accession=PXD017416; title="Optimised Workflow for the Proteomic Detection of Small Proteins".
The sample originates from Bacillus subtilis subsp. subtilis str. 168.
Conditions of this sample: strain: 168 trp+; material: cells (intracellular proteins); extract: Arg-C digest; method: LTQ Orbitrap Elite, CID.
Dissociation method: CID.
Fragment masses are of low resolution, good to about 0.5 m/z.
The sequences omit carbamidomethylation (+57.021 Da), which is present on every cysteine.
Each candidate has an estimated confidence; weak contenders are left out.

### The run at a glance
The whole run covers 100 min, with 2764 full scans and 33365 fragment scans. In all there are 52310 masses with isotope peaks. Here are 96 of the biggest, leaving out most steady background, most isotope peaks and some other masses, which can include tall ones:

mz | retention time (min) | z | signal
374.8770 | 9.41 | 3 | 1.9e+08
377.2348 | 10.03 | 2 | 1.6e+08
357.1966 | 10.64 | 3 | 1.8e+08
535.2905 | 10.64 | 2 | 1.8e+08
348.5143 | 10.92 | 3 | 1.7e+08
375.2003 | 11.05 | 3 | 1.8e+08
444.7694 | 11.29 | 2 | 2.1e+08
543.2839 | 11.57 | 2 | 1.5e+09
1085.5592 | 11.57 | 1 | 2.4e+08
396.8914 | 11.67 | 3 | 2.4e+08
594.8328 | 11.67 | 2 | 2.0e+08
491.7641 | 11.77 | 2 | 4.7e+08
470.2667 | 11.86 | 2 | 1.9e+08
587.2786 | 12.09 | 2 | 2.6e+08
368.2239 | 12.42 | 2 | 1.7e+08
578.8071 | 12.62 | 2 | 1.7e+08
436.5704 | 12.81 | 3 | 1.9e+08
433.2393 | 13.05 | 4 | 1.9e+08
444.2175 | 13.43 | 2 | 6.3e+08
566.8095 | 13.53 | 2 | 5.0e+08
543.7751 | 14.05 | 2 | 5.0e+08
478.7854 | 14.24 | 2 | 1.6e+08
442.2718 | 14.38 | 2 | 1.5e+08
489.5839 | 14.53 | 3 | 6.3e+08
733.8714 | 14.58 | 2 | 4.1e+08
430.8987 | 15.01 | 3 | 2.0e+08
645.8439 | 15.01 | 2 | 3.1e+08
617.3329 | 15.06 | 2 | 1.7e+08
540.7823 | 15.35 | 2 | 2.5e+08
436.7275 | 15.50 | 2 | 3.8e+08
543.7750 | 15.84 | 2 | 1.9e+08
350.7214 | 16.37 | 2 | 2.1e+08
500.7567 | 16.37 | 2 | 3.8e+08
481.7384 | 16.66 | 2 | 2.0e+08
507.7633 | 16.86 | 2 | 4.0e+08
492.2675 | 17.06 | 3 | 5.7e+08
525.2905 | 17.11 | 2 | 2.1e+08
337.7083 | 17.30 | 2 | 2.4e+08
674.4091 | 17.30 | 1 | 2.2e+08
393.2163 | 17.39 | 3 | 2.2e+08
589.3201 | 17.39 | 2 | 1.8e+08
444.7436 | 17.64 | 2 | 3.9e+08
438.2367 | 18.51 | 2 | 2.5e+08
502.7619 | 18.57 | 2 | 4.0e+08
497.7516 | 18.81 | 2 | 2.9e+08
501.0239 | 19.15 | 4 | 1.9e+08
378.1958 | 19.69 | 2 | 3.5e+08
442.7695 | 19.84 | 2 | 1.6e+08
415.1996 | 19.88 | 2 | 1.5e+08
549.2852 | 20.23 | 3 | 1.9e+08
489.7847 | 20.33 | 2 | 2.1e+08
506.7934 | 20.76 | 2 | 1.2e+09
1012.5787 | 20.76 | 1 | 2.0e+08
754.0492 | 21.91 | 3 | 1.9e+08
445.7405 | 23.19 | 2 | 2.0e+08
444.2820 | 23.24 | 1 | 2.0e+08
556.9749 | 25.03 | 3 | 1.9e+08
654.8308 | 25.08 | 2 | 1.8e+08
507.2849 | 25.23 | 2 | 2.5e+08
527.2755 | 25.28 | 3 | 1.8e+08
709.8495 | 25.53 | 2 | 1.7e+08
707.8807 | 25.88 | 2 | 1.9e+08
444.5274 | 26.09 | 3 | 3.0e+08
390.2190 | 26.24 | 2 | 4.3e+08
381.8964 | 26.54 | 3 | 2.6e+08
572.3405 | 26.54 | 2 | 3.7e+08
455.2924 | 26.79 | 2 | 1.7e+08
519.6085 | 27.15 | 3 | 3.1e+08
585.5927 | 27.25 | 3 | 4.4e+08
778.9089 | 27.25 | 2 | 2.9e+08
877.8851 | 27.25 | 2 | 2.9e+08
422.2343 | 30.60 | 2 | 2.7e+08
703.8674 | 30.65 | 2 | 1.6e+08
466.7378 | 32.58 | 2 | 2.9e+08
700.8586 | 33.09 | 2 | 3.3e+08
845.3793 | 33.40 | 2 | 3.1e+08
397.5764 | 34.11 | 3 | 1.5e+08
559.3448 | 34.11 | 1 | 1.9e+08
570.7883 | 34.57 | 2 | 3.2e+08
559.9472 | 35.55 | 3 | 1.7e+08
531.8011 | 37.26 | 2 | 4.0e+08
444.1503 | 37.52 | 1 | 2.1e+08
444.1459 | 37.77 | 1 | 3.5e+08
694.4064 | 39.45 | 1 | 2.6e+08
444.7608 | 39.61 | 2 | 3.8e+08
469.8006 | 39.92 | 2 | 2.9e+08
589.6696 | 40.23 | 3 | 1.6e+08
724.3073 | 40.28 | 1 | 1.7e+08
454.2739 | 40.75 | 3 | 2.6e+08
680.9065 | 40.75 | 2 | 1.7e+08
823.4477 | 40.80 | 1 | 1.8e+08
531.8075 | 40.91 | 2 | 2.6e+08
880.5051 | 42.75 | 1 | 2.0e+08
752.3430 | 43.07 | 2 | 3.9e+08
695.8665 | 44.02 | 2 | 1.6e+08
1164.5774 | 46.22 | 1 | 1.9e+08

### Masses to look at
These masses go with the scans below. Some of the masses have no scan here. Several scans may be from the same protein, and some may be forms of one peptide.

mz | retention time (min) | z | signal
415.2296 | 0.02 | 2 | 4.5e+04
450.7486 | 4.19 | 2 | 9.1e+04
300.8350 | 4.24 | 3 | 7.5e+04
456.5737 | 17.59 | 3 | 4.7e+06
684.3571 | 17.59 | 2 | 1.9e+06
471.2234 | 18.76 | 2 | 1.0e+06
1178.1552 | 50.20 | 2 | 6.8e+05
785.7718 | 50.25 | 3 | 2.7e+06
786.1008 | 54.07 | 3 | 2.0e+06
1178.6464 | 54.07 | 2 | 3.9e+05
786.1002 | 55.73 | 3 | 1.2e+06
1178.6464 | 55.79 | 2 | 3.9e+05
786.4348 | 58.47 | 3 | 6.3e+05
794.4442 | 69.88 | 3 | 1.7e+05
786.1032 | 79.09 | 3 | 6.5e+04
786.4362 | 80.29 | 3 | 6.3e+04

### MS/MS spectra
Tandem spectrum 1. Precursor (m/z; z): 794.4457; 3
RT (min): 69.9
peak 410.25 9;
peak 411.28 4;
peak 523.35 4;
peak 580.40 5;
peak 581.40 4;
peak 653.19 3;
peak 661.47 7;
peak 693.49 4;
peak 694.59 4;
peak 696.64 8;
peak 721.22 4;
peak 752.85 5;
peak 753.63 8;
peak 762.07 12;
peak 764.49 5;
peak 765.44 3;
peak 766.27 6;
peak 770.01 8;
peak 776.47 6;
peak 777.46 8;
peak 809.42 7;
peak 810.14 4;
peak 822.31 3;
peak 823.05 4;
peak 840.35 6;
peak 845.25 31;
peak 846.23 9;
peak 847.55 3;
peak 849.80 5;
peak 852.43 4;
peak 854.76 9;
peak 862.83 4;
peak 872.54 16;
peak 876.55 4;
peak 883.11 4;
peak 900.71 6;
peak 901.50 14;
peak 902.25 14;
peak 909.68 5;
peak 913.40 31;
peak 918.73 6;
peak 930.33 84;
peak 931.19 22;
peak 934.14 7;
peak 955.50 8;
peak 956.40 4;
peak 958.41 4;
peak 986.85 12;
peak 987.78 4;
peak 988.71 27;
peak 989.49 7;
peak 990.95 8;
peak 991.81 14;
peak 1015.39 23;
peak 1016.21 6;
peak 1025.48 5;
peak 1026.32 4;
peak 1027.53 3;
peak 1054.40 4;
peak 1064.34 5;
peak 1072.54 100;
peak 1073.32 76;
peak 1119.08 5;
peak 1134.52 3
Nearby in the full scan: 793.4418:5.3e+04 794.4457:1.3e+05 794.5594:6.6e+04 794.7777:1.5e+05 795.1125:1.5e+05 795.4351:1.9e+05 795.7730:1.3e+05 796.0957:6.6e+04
Ranked matches:
1. (+26.02)-VLNGLGIAIISTSQGVLTDKEAR | probable, 85%
Source protein: Small ribosomal subunit protein uS8 (rpsH, P12879)
Fragment annotation:
ion	m/z
y21²⁺	1072.54
y18²⁺	930.33
y16²⁺	845.25
y9	988.71
y20²⁺	1015.39
y17²⁺	901.50
y19²⁺	986.85
b4	410.25
b10	990.95
y13²⁺	696.64
b6	580.40
b8	764.49
b5	523.35
b7	693.49

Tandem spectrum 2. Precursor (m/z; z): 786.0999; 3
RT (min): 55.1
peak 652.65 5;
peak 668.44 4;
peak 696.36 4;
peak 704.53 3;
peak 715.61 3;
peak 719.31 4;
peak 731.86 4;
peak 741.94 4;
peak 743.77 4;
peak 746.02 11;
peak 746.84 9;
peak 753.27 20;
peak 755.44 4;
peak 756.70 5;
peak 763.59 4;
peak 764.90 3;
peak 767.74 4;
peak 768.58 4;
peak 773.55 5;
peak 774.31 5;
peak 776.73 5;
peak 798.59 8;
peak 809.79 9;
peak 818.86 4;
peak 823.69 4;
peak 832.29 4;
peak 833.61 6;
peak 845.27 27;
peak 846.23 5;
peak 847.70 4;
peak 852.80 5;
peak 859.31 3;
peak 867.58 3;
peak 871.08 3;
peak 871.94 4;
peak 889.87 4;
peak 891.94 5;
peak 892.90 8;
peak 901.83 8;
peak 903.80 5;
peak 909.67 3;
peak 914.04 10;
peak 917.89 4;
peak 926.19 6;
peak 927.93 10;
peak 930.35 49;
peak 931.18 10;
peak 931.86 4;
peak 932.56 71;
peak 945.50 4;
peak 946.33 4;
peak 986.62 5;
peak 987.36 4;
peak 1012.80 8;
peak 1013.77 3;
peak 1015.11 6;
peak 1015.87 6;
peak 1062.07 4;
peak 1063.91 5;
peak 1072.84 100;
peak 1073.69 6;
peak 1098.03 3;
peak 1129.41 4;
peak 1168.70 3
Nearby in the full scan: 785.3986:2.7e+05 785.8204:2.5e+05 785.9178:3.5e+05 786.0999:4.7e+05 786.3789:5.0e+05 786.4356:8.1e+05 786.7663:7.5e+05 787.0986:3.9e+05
Against scan 1, this peptide measures about 25.04 Da lighter. Recurring here: that scan's y16²⁺, y18²⁺ and y21²⁺. Moved by the same mass: that scan's b7 to 668.44.
Ranked matches:
1. VLN(+0.98)GLGIAIISTSQGVLTDKEAR | probable, 90%
Source protein: Small ribosomal subunit protein uS8 (rpsH, P12879)
Fragment annotation:
ion	m/z
y21²⁺	1072.84
y18²⁺	930.35
y16²⁺	845.27
y14²⁺ or y22³⁺	753.27
b19²⁺	927.93
y15²⁺	809.79
y6	719.31
b7	668.44

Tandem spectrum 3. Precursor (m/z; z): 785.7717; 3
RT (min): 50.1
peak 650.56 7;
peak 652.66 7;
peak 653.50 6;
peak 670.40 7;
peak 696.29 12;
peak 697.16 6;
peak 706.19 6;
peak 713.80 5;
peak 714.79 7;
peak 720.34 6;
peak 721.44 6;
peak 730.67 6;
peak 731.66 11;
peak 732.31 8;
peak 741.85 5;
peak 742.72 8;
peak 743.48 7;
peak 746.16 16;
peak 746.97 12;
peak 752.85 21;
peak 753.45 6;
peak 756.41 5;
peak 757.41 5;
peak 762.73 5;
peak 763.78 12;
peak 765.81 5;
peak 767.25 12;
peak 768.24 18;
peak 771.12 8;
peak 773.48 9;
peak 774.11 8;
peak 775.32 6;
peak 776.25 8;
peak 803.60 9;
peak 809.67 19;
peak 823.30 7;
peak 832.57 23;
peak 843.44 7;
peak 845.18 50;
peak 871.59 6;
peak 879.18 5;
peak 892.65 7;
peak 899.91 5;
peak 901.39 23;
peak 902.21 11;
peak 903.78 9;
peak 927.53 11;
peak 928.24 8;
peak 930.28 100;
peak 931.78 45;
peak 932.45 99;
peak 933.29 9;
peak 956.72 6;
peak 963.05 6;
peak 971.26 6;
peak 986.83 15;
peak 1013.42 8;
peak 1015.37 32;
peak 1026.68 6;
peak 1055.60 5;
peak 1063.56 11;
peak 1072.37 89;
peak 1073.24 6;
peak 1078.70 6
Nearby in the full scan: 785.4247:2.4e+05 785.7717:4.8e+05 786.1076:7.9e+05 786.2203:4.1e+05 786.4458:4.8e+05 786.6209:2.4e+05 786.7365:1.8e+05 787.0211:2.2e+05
Against scan 2, this peptide measures about 0.98 Da lighter. The peaks in common include scan 2's y15²⁺, y16²⁺, y18²⁺ and y21²⁺.
Ranked matches:
1. VLNGLGIAIISTSQGVLTDKEAR | secure, 99%
Source protein: Small ribosomal subunit protein uS8 (rpsH, P12879)
Fragment annotation:
ion	m/z
y18²⁺	930.28
y21²⁺	1072.37
y16²⁺	845.18
y8	931.78
y20²⁺	1015.37
y7	832.57
y17²⁺	901.39
y14²⁺ or y22³⁺	752.85
y15²⁺	809.67
y19²⁺	986.83
y13²⁺	696.29

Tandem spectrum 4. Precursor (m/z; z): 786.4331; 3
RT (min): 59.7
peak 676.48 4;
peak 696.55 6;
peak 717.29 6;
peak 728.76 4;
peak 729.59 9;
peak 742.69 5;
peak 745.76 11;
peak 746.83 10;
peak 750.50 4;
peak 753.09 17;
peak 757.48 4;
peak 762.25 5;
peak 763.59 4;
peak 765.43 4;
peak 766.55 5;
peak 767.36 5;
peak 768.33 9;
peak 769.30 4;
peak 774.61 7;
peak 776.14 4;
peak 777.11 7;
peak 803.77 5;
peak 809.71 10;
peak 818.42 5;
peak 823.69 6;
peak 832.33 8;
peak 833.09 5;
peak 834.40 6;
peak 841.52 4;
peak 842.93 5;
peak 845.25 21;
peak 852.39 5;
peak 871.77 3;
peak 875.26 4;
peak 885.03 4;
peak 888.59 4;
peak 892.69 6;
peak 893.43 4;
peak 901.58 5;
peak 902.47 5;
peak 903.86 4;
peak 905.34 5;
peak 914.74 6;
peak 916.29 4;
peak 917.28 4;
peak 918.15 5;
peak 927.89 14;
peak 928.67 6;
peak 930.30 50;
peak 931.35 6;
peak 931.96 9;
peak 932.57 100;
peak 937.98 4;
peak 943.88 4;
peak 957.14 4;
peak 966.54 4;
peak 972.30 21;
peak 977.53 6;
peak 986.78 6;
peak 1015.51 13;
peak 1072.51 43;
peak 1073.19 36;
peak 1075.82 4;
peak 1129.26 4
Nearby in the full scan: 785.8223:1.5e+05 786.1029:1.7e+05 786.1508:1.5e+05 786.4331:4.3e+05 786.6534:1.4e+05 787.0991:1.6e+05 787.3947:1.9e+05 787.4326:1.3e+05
Ranked matches:
1. VLN(+0.98)GLGIAIISTSQGVLTDKEAR as its M+1 isotope | favoured, 70%
2. VLN(+0.98)GLGIAIISTSQ(+0.98)GVLTDKEAR | outside chance, 15%
Source protein: Small ribosomal subunit protein uS8 (rpsH, P12879)
Fragment annotation, taking the likeliest candidate:
ion	m/z
y18²⁺	930.30
y21²⁺	1072.51
y16²⁺	845.25
y14²⁺	753.09
b19²⁺	927.89
y20²⁺	1015.51
y15²⁺	809.71
y7	832.33

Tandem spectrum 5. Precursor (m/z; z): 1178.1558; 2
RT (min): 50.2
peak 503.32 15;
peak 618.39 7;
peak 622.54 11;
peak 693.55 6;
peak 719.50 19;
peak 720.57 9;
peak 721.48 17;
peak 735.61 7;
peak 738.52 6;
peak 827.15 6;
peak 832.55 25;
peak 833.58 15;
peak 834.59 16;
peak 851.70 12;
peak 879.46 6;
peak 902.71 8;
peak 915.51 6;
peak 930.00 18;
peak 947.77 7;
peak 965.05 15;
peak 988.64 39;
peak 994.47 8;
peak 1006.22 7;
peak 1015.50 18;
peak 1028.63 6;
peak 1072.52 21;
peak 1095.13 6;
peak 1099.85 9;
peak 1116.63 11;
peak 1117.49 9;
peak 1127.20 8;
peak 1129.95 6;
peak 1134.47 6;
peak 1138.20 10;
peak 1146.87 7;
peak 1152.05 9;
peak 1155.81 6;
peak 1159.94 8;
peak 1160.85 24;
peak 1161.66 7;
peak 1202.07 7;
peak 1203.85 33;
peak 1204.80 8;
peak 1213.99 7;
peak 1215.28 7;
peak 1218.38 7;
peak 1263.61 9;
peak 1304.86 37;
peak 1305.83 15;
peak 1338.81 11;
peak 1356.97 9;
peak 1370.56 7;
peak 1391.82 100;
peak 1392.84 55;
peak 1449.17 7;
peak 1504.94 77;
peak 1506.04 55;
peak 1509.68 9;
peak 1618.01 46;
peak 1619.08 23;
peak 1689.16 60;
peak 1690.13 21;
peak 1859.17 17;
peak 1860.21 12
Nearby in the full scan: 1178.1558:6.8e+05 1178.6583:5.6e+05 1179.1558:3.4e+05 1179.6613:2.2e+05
The same neutral mass as scan 3, at another charge and at about the same time. The peaks in common include scan 3's y7, y18²⁺, y20²⁺ and y21²⁺.
Ranked matches:
1. VLNGLGIAIISTSQGVLTDKEAR | secure, 99%
Source protein: Small ribosomal subunit protein uS8 (rpsH, P12879)
Fragment annotation:
ion	m/z
y13	1391.82
y14	1504.94
y16	1689.16
y13 isotope	1392.84
y14 isotope	1506.04
y15	1618.01
y9	988.64
y12	1304.86
y11	1203.85
y7	832.55
y16 isotope	1690.13
y21²⁺	1072.52
y6	719.50
y18²⁺	930.00
y20²⁺	1015.50
b8-NH3	721.48
y18	1859.17
b9-NH3	834.59
y12 isotope	1305.83
y4	503.32
b9	851.70
y18 isotope	1860.21
y10	1116.63
y10 isotope	1117.49
y11 isotope	1204.80
y20-H2O²⁺	1006.22
b10-NH3	947.77
y5	618.39
b8	738.52

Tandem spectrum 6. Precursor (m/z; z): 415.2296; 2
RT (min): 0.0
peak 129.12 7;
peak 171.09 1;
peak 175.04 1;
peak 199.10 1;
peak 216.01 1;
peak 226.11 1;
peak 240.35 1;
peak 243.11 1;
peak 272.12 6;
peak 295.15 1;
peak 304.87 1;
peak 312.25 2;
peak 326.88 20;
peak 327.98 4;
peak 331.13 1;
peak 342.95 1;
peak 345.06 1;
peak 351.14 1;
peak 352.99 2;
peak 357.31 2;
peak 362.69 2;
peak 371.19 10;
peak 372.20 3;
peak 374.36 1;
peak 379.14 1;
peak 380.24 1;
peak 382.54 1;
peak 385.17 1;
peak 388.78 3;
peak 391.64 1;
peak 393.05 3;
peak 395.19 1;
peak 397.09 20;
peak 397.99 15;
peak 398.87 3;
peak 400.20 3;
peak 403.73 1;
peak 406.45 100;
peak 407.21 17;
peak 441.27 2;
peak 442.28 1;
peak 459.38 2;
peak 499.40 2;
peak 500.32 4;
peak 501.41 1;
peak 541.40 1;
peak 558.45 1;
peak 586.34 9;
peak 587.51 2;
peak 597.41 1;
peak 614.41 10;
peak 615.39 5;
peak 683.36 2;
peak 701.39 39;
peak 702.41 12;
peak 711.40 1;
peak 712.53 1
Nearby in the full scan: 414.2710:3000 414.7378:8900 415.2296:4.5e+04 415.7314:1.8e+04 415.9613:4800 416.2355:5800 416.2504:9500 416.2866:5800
Ranked matches:
1. KSNEVPR | secure, 99%
Source protein: Small ribosomal subunit protein uS8 (rpsH, P12879)
Fragment annotation:
ion	m/z
precursor-H2O²⁺	406.45
y6	701.39
y6 isotope	702.41
y5	614.41
y3	371.19
y2	272.12
y5 isotope	615.39
y4	500.32
y3 isotope	372.20
b4	459.38
y6-H2O	683.36
b3-H2O	312.25
y4 isotope	501.41

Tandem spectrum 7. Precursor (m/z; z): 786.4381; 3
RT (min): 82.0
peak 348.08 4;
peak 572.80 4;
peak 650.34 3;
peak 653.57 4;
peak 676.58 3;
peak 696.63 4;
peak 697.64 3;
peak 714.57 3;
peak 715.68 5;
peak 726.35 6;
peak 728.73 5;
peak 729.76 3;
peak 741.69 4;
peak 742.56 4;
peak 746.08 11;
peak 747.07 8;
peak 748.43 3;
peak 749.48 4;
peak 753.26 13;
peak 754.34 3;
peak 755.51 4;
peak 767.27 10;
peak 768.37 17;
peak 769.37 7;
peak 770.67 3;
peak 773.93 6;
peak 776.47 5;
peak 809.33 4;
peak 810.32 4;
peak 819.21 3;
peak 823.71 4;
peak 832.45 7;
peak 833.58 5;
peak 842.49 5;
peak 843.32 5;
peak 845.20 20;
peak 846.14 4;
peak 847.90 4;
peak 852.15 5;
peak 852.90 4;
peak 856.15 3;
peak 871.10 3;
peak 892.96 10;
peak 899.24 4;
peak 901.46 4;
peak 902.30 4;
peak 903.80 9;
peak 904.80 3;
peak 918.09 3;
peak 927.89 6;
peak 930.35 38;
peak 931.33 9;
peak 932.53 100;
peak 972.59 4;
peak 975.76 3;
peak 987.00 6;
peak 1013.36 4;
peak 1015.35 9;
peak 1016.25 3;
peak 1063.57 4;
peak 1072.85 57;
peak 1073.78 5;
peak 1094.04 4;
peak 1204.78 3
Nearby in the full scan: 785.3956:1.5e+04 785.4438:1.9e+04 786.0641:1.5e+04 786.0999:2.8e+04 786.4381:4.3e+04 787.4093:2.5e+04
Ranked matches:
1. VLN(+0.98)GLGIAIISTSQGVLTDKEAR as its M+1 isotope | outside chance, 35%
2. VLNGLGIAIISTSQ(+0.98)GVLTDKEAR as its M+1 isotope | outside chance, 30%
3. VLN(+0.98)GLGIAIISTSQ(+0.98)GVLTDKEAR | outside chance, 25%
Source protein: Small ribosomal subunit protein uS8 (rpsH, P12879)
Fragment annotation, taking the likeliest candidate:
ion	m/z
y21²⁺	1072.85
y18²⁺	930.35
y16²⁺	845.20
y14²⁺ or y22³⁺	753.26
y17-NH3²⁺ or y17-H2O²⁺	892.96
y20²⁺	1015.35
y7	832.45
y7 isotope	833.58
y15²⁺	809.33
y17²⁺	901.46

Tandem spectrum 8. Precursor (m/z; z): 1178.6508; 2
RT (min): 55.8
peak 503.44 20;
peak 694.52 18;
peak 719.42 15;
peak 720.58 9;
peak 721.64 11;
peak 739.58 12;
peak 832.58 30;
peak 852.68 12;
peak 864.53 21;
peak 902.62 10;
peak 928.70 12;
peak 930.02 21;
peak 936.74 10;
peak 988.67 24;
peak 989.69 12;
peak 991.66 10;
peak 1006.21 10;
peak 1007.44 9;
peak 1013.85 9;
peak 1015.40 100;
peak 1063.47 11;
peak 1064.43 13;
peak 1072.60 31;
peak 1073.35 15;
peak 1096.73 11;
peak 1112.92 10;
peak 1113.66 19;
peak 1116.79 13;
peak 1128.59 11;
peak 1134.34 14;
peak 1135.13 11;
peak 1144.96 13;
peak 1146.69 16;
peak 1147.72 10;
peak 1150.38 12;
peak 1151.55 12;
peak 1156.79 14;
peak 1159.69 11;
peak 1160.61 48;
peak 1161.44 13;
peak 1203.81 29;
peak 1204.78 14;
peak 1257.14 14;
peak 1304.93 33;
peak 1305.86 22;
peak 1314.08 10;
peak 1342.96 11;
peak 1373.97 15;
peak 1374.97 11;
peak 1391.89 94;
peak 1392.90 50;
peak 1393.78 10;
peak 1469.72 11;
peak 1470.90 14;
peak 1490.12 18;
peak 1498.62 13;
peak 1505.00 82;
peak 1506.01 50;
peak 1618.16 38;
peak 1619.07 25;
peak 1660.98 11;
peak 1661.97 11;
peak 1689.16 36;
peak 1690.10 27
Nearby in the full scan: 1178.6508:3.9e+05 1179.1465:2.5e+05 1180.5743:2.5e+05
Compared with scan 5, the neutral mass is about 0.99 Da heavier. Recurring here: scan 5's y11, y12, y13, y14, y15, y16, y20²⁺ and y21²⁺.
Ranked matches:
1. VLN(+0.98)GLGIAIISTSQGVLTDKEAR | probable, 90%
Source protein: Small ribosomal subunit protein uS8 (rpsH, P12879)
Fragment annotation:
ion	m/z
y20²⁺	1015.40
y13	1391.89
y14	1505.00
y14 isotope	1506.01
y13 isotope	1392.90
y15	1618.16
y16	1689.16
y12	1304.93
y21²⁺	1072.60
y7	832.58
y11	1203.81
y16 isotope	1690.10
y15 isotope	1619.07
y9	988.67
y12 isotope	1305.86
y4	503.44
y6	719.42
y11 isotope	1204.78
y10	1116.79
b8	739.58
b9	852.68
y9 isotope	989.69
b8-H2O	721.64

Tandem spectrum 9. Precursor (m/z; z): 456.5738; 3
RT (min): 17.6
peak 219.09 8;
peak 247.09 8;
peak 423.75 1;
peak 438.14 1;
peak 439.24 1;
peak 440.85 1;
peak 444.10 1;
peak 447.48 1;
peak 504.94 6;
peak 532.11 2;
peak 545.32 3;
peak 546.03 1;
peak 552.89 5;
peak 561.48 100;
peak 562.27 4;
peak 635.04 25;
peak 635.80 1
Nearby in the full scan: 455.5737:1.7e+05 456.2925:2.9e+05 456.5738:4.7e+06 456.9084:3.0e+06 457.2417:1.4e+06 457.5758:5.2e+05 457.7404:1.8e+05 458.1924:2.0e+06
Ranked matches:
1. VFLKYGQNNER | secure, 99%
Source protein: Small ribosomal subunit protein uS8 (rpsH, P12879)
Fragment annotation:
ion	m/z
y9²⁺	561.48
y10²⁺	635.04
a2	219.09
b2	247.09
y8²⁺	504.94

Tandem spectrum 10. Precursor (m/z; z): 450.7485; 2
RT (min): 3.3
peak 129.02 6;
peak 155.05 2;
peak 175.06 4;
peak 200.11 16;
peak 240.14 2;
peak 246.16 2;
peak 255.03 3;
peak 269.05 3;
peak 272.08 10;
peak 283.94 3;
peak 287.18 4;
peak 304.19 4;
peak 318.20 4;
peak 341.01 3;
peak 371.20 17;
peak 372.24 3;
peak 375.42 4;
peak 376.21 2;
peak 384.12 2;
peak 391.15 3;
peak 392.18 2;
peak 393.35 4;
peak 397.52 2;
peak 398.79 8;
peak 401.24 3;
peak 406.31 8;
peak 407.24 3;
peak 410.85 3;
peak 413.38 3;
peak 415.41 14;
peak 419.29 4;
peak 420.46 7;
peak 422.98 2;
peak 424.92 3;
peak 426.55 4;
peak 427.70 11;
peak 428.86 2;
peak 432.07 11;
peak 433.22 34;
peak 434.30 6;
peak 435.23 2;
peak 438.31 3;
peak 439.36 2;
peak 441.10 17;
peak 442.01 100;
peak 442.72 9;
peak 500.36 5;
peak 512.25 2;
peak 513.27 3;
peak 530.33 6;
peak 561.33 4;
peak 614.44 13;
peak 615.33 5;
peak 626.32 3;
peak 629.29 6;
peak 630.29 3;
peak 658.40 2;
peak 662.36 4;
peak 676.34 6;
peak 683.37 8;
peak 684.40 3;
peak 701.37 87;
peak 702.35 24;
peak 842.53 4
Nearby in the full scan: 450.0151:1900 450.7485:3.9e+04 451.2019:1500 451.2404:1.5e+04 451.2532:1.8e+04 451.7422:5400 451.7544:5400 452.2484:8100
Against scan 6, this peptide measures about 71.04 Da heavier. Shared peaks include that scan's y2, y3, y4, y5 and y6. Moved by the same mass: that scan's b4 to 530.33 (b5 here).
Ranked matches:
1. AKSNEVPR | secure, 99%
Source protein: Small ribosomal subunit protein uS8 (rpsH, P12879)
Fragment annotation:
ion	m/z
precursor-H2O²⁺	442.01
y6	701.37
y6 isotope	702.35
y3	371.20
b2	200.11
y7²⁺	415.41
y5	614.44
y2	272.08
precursor-NH3²⁺	442.72
y6-H2O	683.37
b6	629.29
b5	530.33
y4	500.36
y5 isotope	615.33
b3	287.18
y1	175.06
b4	401.24
y3 isotope	372.24
b6 isotope	630.29
b5-NH3	513.27
b5-H2O	512.25
b4-NH3	384.12

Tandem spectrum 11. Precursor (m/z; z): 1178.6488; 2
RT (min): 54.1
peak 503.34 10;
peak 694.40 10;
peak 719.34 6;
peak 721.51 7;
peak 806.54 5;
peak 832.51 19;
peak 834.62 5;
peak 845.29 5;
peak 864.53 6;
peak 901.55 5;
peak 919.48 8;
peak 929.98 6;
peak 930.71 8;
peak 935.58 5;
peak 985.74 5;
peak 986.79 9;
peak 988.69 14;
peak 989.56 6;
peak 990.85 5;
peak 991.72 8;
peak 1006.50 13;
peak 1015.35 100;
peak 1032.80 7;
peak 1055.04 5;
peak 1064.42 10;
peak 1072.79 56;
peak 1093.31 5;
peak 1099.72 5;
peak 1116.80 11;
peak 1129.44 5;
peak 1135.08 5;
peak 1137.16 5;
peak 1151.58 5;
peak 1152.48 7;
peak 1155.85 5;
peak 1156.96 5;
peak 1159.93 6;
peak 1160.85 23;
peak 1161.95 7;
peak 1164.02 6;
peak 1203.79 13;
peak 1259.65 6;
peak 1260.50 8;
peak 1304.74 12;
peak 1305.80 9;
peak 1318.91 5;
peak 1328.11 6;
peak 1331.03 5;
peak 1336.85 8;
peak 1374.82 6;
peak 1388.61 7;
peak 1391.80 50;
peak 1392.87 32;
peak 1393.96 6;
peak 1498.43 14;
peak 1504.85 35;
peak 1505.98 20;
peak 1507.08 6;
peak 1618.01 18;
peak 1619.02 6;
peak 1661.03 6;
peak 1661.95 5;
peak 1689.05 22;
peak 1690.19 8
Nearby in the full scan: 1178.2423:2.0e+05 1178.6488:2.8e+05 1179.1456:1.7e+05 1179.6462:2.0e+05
Same precursor as scan 8, but 2 min earlier. Shared peaks include that scan's y11, y12, y13, y14, y15, y16, y20²⁺ and y21²⁺.
Ranked matches:
1. VLN(+0.98)GLGIAIISTSQGVLTDKEAR | probable, 90%
Source protein: Small ribosomal subunit protein uS8 (rpsH, P12879)
Fragment annotation:
ion	m/z
y20²⁺	1015.35
y21²⁺	1072.79
y13	1391.80
y14	1504.85
y13 isotope	1392.87
y16	1689.05
y14 isotope	1505.98
y7	832.51
y15	1618.01
y9	988.69
y11	1203.79
y12	1304.74
y10	1116.80
y4	503.34
y12 isotope	1305.80
y19²⁺	986.79
y16 isotope	1690.19
b20²⁺	991.72
b8-H2O	721.51
y15 isotope	1619.02
y6	719.34
y13-NH3	1374.82
y9 isotope	989.56
y17²⁺	901.55
y10-NH3	1099.72
b9-H2O	834.62
y22²⁺	1129.44
y16²⁺	845.29

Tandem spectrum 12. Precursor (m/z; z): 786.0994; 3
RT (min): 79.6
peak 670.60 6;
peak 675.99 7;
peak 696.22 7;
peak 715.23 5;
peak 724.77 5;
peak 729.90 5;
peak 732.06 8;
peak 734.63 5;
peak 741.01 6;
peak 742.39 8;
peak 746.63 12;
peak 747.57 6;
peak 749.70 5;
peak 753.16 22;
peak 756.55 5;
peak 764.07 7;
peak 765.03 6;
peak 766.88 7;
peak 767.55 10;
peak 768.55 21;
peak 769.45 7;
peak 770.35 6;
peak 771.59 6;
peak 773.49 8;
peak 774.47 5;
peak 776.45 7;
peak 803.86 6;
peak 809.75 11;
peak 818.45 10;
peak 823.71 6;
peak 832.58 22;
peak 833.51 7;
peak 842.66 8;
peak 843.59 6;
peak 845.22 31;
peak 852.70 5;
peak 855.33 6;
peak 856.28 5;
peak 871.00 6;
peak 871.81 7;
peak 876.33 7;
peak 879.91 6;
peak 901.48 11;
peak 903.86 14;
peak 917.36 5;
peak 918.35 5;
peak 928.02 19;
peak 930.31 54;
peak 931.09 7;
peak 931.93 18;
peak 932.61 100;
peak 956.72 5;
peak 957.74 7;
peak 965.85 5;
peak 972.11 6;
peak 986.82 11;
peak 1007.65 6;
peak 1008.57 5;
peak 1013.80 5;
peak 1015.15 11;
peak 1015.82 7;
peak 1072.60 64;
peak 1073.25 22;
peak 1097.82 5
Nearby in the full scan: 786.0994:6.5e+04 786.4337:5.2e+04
Ranked matches: none found

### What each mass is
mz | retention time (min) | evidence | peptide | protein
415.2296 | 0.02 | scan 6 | KSNEVPR | rpsH
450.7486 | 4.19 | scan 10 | AKSNEVPR | rpsH
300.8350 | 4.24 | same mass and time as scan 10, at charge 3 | AKSNEVPR | rpsH
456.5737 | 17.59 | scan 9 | VFLKYGQNNER | rpsH
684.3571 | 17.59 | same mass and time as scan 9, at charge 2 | VFLKYGQNNER | rpsH
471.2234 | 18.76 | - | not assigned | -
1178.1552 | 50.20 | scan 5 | VLNGLGIAIISTSQGVLTDKEAR | rpsH
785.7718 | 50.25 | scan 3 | VLNGLGIAIISTSQGVLTDKEAR | rpsH
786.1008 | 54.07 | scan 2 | VLN(+0.98)GLGIAIISTSQGVLTDKEAR | rpsH
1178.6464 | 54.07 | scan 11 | VLN(+0.98)GLGIAIISTSQGVLTDKEAR | rpsH
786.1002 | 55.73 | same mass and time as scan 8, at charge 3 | VLN(+0.98)GLGIAIISTSQGVLTDKEAR | rpsH
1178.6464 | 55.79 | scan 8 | VLN(+0.98)GLGIAIISTSQGVLTDKEAR | rpsH
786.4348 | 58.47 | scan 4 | VLN(+0.98)GLGIAIISTSQGVLTDKEAR as its M+1 isotope (uncertain) | rpsH
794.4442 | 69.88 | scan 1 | (+26.02)-VLNGLGIAIISTSQGVLTDKEAR | rpsH
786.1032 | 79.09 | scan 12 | not assigned | -
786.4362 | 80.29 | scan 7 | VLN(+0.98)GLGIAIISTSQGVLTDKEAR as its M+1 isotope (uncertain) | rpsH

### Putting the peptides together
- Scans 1, 2, 3, 4, 5, 6, 7, 8, 9, 10 and 11: 4 peptides of Small ribosomal subunit protein uS8 (rpsH, P12879). These scans cover residues 62-72 and 89-119 of its 132 residues.